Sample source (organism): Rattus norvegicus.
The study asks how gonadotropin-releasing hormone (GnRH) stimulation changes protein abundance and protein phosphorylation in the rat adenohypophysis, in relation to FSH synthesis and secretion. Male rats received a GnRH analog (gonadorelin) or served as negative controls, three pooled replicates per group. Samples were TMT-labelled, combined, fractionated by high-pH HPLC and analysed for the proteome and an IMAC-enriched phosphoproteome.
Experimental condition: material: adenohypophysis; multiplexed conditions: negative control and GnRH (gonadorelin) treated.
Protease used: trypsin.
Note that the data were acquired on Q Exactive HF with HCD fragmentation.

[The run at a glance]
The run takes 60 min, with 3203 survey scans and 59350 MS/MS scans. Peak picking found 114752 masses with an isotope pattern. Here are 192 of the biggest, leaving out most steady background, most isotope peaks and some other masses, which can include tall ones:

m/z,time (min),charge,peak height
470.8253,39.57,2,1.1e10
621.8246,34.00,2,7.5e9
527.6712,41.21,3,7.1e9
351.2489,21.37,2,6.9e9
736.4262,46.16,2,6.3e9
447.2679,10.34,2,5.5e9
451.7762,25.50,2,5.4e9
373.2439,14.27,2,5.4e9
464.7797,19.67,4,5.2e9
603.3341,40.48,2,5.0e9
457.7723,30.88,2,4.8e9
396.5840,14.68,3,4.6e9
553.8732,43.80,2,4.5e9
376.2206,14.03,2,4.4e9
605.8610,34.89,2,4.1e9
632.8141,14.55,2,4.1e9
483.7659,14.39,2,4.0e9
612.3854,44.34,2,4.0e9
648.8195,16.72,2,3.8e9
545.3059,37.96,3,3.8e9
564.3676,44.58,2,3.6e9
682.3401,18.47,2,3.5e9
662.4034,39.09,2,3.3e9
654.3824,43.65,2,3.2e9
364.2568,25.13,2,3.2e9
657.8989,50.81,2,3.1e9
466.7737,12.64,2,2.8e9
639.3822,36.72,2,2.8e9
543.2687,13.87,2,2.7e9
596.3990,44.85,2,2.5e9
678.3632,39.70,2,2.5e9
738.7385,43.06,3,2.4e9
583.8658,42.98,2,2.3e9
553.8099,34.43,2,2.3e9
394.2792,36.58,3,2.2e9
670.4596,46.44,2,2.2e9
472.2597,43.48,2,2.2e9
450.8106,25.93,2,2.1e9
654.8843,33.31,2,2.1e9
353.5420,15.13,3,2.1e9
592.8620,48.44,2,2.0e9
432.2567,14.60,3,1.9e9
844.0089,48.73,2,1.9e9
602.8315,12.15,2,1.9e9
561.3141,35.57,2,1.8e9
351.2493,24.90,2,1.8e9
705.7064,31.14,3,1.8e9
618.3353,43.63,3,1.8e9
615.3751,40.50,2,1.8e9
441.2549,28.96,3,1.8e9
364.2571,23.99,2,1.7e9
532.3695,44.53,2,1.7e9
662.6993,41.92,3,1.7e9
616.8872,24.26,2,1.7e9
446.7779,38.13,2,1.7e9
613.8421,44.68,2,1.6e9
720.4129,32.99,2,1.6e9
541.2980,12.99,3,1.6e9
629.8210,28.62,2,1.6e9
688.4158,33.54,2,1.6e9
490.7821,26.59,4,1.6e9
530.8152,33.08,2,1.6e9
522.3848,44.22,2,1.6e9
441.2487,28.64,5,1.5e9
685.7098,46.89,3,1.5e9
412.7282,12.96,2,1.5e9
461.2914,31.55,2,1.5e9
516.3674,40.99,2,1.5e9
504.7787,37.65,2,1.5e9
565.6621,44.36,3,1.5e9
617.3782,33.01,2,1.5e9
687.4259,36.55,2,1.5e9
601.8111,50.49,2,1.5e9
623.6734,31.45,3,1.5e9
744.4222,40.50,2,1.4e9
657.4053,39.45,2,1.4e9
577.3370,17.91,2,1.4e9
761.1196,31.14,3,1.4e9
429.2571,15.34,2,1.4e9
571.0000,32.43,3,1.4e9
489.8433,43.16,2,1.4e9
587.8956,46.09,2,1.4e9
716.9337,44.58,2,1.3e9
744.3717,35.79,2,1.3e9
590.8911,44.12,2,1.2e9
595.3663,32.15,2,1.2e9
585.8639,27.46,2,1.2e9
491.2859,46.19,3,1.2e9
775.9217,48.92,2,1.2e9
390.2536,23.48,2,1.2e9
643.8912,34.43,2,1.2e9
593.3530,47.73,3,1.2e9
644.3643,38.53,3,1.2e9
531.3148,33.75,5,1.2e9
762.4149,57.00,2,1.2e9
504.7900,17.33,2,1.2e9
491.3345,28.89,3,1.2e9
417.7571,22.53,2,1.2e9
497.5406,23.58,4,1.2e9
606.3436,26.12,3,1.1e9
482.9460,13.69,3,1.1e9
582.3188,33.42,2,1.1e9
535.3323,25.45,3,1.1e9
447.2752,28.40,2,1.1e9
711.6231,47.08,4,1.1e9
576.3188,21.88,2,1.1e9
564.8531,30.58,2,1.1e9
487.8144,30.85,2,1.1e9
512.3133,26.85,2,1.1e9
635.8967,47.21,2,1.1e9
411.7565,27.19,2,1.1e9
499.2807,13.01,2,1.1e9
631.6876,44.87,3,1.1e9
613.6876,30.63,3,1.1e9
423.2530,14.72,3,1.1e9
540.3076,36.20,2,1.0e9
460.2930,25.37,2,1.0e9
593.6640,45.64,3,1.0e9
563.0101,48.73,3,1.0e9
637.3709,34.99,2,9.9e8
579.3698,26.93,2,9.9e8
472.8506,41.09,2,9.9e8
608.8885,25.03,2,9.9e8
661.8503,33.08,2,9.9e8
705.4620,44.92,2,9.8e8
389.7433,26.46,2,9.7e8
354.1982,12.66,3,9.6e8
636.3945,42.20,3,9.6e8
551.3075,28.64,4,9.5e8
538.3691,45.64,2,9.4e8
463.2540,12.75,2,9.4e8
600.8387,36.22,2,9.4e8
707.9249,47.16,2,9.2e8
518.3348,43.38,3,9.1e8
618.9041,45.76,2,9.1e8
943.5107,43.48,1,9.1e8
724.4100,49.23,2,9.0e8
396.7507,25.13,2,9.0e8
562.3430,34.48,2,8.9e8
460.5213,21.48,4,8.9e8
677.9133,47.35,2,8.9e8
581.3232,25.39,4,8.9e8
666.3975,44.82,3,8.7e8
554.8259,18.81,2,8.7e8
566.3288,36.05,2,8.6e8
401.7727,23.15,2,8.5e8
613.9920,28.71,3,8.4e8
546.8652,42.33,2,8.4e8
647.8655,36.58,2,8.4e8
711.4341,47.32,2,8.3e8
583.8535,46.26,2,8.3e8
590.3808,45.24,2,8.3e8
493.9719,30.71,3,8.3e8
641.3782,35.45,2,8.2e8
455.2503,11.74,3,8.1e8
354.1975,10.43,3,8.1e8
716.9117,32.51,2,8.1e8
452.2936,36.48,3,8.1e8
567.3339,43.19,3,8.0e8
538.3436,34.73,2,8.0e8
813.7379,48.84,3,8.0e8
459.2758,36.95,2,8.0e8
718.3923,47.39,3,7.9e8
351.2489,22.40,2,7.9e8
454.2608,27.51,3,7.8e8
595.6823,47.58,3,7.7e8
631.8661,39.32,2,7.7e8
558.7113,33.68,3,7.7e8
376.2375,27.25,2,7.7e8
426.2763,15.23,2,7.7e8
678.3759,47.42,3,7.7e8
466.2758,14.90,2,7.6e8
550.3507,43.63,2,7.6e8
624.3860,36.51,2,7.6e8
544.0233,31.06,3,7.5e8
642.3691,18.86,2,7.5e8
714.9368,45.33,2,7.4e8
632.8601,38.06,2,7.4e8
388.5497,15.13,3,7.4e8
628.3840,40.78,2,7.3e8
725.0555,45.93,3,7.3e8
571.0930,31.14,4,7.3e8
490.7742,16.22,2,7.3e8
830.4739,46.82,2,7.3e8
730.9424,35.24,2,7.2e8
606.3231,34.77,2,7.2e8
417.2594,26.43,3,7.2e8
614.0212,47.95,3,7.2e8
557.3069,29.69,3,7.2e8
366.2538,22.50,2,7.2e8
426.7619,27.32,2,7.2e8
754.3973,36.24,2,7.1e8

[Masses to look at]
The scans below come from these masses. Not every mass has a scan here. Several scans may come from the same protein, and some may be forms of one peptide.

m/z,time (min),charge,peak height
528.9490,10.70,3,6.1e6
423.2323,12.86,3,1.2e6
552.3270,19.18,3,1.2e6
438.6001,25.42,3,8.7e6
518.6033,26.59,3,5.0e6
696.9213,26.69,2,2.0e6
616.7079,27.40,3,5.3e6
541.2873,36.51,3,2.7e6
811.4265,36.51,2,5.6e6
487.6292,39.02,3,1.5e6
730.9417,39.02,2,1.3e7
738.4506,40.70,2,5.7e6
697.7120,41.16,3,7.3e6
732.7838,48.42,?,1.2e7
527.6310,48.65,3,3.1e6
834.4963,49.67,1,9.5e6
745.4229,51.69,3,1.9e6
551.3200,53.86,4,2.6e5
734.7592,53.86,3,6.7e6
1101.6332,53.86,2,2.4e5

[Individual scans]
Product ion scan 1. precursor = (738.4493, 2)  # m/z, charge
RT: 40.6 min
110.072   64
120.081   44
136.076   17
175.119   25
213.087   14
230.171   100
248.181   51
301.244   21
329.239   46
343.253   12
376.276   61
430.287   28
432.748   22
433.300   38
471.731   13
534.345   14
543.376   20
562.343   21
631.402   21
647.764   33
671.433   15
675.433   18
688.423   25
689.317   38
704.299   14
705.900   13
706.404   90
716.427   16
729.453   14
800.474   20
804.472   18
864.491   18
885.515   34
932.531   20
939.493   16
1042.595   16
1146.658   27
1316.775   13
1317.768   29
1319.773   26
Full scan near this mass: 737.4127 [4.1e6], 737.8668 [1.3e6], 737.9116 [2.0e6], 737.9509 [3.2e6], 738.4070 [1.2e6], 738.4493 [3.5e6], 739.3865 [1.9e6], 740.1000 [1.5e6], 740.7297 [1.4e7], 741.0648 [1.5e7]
Likeliest peptide: [+229.1629]-VTIQEIEGK[+229.1629] via the M+1 peak, 0.99
What each peak is: cleaved tag 230.171, y(1) 376.276, b(1) 329.239, y(2) 433.300, b(2) 430.287, y(8) 1146.658, y(3) 562.343, a(1) 301.244, y(6) 932.531, b(3) 543.376, b(5) 800.474, y(5) 804.472, y(4) 675.433, b(7) 1042.595, b(4) 671.433, parent-NH3++ 729.453

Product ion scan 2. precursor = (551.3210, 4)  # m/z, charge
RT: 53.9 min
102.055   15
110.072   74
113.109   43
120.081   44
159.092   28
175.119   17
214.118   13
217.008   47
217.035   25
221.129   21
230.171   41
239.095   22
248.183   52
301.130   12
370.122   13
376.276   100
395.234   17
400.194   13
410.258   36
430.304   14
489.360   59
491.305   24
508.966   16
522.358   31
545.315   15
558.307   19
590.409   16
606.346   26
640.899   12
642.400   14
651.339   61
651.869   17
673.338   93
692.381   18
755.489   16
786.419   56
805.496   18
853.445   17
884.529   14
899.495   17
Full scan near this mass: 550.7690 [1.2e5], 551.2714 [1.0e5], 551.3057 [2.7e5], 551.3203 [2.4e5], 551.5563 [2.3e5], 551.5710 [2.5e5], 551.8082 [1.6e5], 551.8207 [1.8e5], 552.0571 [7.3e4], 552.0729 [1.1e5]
Likeliest peptide: [+229.1629]-VNDDIIVNWVNTTLK[+229.1629], 0.99
What each peak is: y(1) 376.276, b(4) 673.338, y(2) 489.360, b(5) 786.419, cleaved tag 230.171, immonium W 159.092, b(3) 558.307, y(5) 805.496, b(6) 899.495, y(3) 590.409

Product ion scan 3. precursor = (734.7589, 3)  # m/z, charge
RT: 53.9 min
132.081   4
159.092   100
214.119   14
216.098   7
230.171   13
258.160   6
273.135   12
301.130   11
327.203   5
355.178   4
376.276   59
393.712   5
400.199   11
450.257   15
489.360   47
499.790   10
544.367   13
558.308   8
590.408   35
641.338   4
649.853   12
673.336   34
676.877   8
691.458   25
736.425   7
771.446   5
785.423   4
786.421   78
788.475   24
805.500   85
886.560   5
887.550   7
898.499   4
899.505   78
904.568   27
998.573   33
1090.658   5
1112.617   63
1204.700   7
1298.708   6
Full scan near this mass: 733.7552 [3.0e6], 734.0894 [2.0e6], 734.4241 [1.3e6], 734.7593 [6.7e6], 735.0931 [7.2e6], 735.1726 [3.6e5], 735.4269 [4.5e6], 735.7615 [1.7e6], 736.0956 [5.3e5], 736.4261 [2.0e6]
Same neutral mass as scan 2, at another charge and at about the same time. The peaks in common include that scan's b(3), b(4), b(5), b(6), y(1), y(2), y(3) and y(5).
Likeliest peptide: [+229.1629]-VNDDIIVNWVNTTLK[+229.1629], 0.99
What each peak is: immonium W 159.092, y(5) 805.500, b(5) 786.421, b(6) 899.505, b(8) 1112.617, y(1) 376.276, y(2) 489.360, y(3) 590.408, b(4) 673.336, b(7) 998.573, y(6) 904.568, y(4) 691.458, y(5)-NH3 788.475, VN internal 214.119, cleaved tag 230.171, NW-CO internal 273.135, VNW internal 400.199, NW internal 301.130, b(3) 558.308, y(6)-NH3 887.550, NT internal 216.098, y(8) 1204.700, b(9) 1298.708, IVN internal 327.203, y(6)-H2O 886.560

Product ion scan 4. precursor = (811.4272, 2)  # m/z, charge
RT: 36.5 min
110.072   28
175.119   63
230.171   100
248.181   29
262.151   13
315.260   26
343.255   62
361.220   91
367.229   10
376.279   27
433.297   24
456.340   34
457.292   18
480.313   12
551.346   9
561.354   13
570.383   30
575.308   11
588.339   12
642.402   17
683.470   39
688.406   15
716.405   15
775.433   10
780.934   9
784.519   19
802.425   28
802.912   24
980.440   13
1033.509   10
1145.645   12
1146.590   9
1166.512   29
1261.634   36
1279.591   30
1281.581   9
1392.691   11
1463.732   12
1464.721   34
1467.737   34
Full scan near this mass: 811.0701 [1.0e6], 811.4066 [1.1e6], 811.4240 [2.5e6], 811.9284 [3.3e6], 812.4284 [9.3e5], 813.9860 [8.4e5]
Likeliest peptide: [+229.1629]-LLGEC[+57.0215]SGSIDSVR, 0.99
What each peak is: cleaved tag 230.171, y(3) 361.220, y(1) 175.119, b(1) 343.255, b(10) 1261.634, b(2) 456.340, y(12) 1279.591, y(11) 1166.512, b(5) 802.425, a(1) 315.260, parent-NH3++ 802.912, b(4) 642.402, y(9) 980.440, b(8) 1033.509, b(9) 1146.590

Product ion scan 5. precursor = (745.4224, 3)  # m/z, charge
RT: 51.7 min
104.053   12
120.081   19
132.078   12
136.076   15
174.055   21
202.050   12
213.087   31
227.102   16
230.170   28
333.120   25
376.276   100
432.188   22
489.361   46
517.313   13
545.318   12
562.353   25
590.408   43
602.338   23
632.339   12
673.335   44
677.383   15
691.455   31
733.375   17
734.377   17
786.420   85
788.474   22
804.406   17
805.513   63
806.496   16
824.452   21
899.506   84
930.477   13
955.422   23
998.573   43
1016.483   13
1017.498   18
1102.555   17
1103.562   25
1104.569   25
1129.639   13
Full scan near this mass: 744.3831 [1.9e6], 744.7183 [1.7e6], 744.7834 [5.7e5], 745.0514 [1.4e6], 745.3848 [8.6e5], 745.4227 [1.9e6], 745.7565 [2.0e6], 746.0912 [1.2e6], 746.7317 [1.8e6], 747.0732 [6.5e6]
Compared with scan 2, the neutral mass is about 31.99 Da heavier. Recurring here: scan 2's b(4), b(5), b(6), y(1), y(2) and y(3).
Likeliest peptide: [+229.1629]-VNDDIIVNW[+31.9898]VNTTLK[+229.1629], 0.85
What each peak is: y(1) 376.276, b(5) 786.420, b(6) 899.506, y(2) 489.361, b(4) 673.335, b(7) 998.573, y(3) 590.408, y(4) 691.455, cleaved tag 230.170, NW[+31.9898] internal 333.120, VNW[+31.9898] internal 432.188, y(5)-NH3 788.474

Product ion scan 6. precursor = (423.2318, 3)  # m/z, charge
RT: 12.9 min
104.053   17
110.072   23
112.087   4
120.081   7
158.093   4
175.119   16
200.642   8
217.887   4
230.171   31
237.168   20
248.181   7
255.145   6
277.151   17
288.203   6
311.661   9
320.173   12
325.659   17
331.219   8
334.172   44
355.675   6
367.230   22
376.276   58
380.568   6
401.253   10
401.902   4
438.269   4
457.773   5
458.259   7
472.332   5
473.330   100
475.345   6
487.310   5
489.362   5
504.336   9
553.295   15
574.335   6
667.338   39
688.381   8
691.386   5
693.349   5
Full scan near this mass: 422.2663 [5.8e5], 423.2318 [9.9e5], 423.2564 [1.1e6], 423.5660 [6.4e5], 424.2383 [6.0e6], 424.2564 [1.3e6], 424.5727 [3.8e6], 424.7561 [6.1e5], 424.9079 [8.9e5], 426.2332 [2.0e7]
Likeliest peptide: [+229.1629]-HFSGSM[+15.9949]K[+229.1629], 0.40
What each peak is: y(1) 376.276, cleaved tag 230.171, immonium H 110.072, b(1) 367.230, immonium M 104.053, immonium F 120.081, parent-CH4SO+++ 401.902

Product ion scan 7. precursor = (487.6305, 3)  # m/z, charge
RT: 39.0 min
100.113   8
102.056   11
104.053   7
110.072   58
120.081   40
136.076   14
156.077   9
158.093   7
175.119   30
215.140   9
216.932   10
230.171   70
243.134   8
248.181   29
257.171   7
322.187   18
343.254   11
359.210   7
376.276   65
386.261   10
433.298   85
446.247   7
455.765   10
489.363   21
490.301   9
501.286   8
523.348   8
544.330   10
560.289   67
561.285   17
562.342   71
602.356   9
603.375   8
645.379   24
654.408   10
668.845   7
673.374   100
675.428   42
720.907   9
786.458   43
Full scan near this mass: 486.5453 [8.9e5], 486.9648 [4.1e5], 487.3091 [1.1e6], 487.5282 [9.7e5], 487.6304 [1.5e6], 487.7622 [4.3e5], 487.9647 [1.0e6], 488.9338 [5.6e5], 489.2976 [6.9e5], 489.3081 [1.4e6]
Likeliest peptide: [+229.1629]-SENLLLEGK[+229.1629], 0.99
What each peak is: b(4) 673.374, y(2) 433.298, y(3) 562.342, cleaved tag 230.171, b(3) 560.289, y(1) 376.276, b(5) 786.458, y(4) 675.428, a(4) 645.379, immonium E 102.056, y(3)-H2O 544.330, LE-CO internal 215.140, LE internal 243.134, b(2) 446.247

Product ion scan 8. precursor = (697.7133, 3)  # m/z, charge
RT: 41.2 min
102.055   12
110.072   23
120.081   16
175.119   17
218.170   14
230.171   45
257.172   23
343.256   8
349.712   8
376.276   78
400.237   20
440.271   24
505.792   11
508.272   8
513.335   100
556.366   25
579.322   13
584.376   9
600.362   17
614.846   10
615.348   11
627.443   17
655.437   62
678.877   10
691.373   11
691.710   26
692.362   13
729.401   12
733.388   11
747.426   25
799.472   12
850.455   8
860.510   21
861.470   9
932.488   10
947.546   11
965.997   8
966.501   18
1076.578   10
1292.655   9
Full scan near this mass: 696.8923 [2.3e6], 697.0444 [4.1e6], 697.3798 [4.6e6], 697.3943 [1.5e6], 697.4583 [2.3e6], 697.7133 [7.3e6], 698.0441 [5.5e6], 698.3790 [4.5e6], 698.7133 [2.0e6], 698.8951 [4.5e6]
Likeliest peptide: [+229.1629]-IQEFLSESETGQHK[+229.1629], 0.99
What each peak is: y(2) 513.335, y(1) 376.276, cleaved tag 230.171, parent-H2O+++ 691.710, b(4) 747.426, y(2)++ 257.172, immonium H 110.072, b(5) 860.510, y(5)++ 400.237, b(3) 600.362, immonium F 120.081, y(5) 799.472, immonium E 102.055, b(6) 947.546, b(7) 1076.578, b(9) 1292.655, y(7)++ 508.272, y(4)++ 349.712, b(1) 343.256

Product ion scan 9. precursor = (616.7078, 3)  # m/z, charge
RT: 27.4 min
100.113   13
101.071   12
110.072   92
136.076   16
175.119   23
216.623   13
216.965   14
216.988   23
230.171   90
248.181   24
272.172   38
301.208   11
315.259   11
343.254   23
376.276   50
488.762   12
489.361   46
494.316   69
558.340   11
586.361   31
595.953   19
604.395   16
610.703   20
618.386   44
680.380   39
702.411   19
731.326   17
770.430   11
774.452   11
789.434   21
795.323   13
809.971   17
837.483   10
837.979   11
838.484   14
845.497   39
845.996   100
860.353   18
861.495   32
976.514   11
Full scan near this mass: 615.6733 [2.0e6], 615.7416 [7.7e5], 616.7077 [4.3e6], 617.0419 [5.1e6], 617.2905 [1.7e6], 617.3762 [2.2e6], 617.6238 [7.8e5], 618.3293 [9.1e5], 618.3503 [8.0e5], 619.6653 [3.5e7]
Likeliest peptide: [+229.1629]-ATIK[+229.1629]DQEDLK[+229.1629], 0.99
What each peak is: cleaved tag 230.171, b(5)++ 494.316, y(1) 376.276, y(2) 489.361, b(8)++ 680.380, y(5) 861.495, parent-H2O+++ 610.703, y(6)++ 488.762, immonium Q 101.071, y(9)++ 774.452, b(1) 301.208, b(6)++ 558.340, y(6) 976.514

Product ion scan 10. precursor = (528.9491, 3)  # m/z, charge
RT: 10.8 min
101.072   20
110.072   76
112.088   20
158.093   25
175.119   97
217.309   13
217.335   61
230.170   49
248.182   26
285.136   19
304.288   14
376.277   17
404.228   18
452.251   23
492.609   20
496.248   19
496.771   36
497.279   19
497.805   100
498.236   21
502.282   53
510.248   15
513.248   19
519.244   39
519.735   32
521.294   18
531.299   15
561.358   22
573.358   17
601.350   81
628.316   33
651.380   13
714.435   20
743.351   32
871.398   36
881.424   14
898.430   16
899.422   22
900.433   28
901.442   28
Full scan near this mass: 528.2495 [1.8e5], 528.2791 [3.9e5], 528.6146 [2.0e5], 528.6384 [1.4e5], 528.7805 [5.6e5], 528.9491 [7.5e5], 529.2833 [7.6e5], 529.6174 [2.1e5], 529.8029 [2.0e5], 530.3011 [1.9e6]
Likeliest peptide: [+229.1629]-SQGVIQDSHTQR, 0.99
What each peak is: y(1) 175.119, b(4) 601.350, immonium H 110.072, b(3) 502.282, cleaved tag 230.170, y(7) 871.398, y(5) 628.316, y(1)-NH3 158.093, immonium Q 101.072, b(5) 714.435, immonium R-NH3 112.088, y(3) 404.228, a(4) 573.358

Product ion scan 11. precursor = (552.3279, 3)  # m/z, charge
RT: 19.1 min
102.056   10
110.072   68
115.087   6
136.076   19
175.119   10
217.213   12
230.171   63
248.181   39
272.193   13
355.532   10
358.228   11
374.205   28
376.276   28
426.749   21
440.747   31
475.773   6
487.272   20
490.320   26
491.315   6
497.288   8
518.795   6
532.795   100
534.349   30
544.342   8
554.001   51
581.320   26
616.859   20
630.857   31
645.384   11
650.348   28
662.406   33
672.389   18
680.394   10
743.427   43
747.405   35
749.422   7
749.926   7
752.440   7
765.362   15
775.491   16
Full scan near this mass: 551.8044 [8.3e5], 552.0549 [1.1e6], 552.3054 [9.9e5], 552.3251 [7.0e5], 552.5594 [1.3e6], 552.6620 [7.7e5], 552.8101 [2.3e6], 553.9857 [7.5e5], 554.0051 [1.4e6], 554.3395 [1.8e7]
Likeliest peptide: [+229.1629]-QSVQAHLQGTK[+229.1629], 0.99
What each peak is: immonium H 110.072, cleaved tag 230.171, b(5) 743.427, y(4) 662.406, b(6)++ 440.747, y(3) 534.349, y(1) 376.276, b(9)-NH3++ 581.320, b(4) 672.389, y(5) 775.491, b(1) 358.228, y(4)-NH3 645.384, b(7)++ 497.288

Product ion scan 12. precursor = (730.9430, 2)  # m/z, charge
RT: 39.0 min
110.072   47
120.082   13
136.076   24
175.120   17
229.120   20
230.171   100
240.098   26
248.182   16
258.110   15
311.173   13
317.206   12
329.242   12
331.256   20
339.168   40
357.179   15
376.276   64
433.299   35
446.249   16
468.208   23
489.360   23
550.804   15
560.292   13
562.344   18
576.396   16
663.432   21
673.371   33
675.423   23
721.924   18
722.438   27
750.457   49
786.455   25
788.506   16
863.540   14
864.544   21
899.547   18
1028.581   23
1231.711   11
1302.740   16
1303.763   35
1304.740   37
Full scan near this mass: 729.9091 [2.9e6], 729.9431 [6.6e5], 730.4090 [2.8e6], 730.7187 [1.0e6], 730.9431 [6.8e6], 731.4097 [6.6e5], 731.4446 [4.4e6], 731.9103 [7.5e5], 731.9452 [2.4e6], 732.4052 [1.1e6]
Same neutral mass as scan 7, at another charge and at about the same time. Shared peaks include scan 7's b(2), b(3), b(4), b(5), y(1), y(2), y(3) and y(4).
Likeliest peptide: [+229.1629]-SENLLLEGK[+229.1629], 0.99
What each peak is: cleaved tag 230.171, y(1) 376.276, ENL-H2O internal 339.168, y(2) 433.299, b(4) 673.371, parent-NH3++ 722.438, b(5) 786.455, y(4) 675.423, b(7) 1028.581, b(6) 899.547, y(3) 562.344, parent-H2O++ 721.924, y(5) 788.506, b(2) 446.249, ENL internal 357.179, b(3) 560.292, b(1) 317.206

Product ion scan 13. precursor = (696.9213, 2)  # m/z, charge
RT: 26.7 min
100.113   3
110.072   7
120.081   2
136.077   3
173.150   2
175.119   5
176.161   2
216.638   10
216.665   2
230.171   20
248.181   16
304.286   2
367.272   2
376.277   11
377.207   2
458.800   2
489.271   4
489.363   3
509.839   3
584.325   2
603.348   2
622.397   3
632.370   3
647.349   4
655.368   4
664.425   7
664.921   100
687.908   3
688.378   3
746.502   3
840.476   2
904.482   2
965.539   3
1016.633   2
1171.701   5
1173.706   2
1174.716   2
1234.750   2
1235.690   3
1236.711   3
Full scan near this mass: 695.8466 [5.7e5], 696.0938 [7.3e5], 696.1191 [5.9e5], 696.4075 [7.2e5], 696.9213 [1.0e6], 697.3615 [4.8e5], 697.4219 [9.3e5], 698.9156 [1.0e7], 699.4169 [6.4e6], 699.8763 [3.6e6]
Likeliest peptide: [+229.1629]-M[+15.9949]AQASAVLK[+229.1629], 0.90
What each peak is: parent-CH4SO++ 664.921, cleaved tag 230.171, y(1) 376.277, b(4) 647.349, y(5) 746.502, y(2) 489.363, parent-H2O++ 687.908, y(8) 1016.633, b(1) 377.207, b(7) 904.482

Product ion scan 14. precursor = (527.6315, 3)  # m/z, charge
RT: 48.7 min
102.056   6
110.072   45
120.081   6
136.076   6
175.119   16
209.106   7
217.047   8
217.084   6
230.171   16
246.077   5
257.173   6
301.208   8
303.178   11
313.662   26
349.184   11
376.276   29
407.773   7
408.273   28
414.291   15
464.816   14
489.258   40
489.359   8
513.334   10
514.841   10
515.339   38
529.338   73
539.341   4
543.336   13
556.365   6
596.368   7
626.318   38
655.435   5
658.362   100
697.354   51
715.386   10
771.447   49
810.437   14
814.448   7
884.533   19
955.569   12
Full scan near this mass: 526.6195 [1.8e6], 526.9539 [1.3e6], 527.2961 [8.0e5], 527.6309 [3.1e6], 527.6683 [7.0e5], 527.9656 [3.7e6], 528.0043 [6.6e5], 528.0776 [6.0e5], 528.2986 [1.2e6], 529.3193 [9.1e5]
Likeliest peptide: [+229.1629]-ALEDLLAHWQR, 0.99
What each peak is: b(4) 658.362, y(5) 697.354, b(5) 771.447, immonium H 110.072, y(3) 489.258, a(3) 515.339, y(4) 626.318, y(4)++ 313.662, b(6) 884.533, y(1) 175.119, cleaved tag 230.171, b(2) 414.291, y(6) 810.437, b(3) 543.336, b(7) 955.569, y(5)++ 349.184, y(2) 303.178, b(1) 301.208, AH internal 209.106, immonium E 102.056

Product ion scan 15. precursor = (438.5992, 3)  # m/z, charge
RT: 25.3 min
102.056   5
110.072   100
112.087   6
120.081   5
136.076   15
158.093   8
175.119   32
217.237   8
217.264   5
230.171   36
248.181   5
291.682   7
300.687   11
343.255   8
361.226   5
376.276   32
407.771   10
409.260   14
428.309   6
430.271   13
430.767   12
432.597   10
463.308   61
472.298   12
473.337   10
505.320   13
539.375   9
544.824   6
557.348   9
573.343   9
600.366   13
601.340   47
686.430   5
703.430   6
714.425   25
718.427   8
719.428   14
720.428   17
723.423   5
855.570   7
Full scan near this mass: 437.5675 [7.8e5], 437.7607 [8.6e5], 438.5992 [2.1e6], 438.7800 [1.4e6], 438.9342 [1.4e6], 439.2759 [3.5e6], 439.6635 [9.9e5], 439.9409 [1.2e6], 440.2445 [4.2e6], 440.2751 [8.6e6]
Likeliest peptide: [+229.1629]-LEELHSK[+229.1629], 0.50 or [+229.1629]-IEEIHSK[+229.1629], 0.35
These differ only by I and L, which have the same mass.
What each peak is under the best match: immonium H 110.072, y(2) 463.308, b(3) 601.340, cleaved tag 230.171, y(1) 376.276, b(4) 714.425, y(3) 600.366, b(2) 472.298, y(3)++ 300.687, parent-H2O+++ 432.597, a(3) 573.343, b(1) 343.255, y(3)-H2O++ 291.682, a(4) 686.430, immonium E 102.056

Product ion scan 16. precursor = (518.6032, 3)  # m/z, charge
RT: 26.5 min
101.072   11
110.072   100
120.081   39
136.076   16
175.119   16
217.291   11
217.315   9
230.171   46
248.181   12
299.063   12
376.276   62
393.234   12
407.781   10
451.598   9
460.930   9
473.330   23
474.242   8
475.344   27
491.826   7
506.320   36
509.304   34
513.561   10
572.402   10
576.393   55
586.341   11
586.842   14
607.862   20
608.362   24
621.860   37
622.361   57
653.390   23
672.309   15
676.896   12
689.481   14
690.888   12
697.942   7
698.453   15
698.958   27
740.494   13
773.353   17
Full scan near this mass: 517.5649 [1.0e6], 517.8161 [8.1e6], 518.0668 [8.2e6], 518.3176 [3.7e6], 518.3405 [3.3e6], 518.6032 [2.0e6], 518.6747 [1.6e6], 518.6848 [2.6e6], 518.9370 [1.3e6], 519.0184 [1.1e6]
Likeliest peptide: [+229.1629]-YLFQTGSSHER, 0.99
What each peak is: immonium H 110.072, cleaved tag 230.171, immonium F 120.081, b(2) 506.320, b(3) 653.390, y(7) 773.353, immonium Y 136.076, y(1) 175.119, y(6) 672.309, b(1) 393.234, immonium Q 101.072

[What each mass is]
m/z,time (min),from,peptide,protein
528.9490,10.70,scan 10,[+229.1629]-SQGVIQDSHTQR,Syne1
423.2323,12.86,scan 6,[+229.1629]-HFSGSM[+15.9949]K[+229.1629] (only a guess),"Syne1, if the peptide is right"
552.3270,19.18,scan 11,[+229.1629]-QSVQAHLQGTK[+229.1629],Syne1
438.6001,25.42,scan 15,[+229.1629]-LEELHSK[+229.1629] (I or L uncertain),Syne1
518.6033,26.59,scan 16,[+229.1629]-YLFQTGSSHER,Syne1
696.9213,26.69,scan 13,[+229.1629]-M[+15.9949]AQASAVLK[+229.1629],Syne1
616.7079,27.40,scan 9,[+229.1629]-ATIK[+229.1629]DQEDLK[+229.1629],Syne1
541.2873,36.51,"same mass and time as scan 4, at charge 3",[+229.1629]-LLGEC[+57.0215]SGSIDSVR,Syne1
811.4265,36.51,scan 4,[+229.1629]-LLGEC[+57.0215]SGSIDSVR,Syne1
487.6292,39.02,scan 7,[+229.1629]-SENLLLEGK[+229.1629],Syne1
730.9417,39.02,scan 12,[+229.1629]-SENLLLEGK[+229.1629],Syne1
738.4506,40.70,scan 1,[+229.1629]-VTIQEIEGK[+229.1629] via the M+1 peak,Syne1
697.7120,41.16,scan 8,[+229.1629]-IQEFLSESETGQHK[+229.1629],Syne1
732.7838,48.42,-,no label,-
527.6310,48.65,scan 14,[+229.1629]-ALEDLLAHWQR,Syne1
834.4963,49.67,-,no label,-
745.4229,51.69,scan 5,[+229.1629]-VNDDIIVNW[+31.9898]VNTTLK[+229.1629],Lcp1
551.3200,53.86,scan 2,[+229.1629]-VNDDIIVNWVNTTLK[+229.1629],Lcp1
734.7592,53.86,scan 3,[+229.1629]-VNDDIIVNWVNTTLK[+229.1629],Lcp1
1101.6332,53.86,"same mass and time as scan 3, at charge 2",[+229.1629]-VNDDIIVNWVNTTLK[+229.1629],Lcp1

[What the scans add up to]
- Scans 1, 4, 7, 8, 9, 10, 11, 12, 13, 14, 15 and 16: 11 peptides of Spectrin repeat containing nuclear envelope protein 1 (Syne1, A0ABK0LEP2). These scans cover residues 1343-1353, 1476-1484, 1637-1647, 2101-2110, 2239-2245, 3095-3108, 3992-4002, 5070-5081, 6150-6158, 6670-6678 and 8400-8412 of its 8820 residues. Scan 6 may belong here too.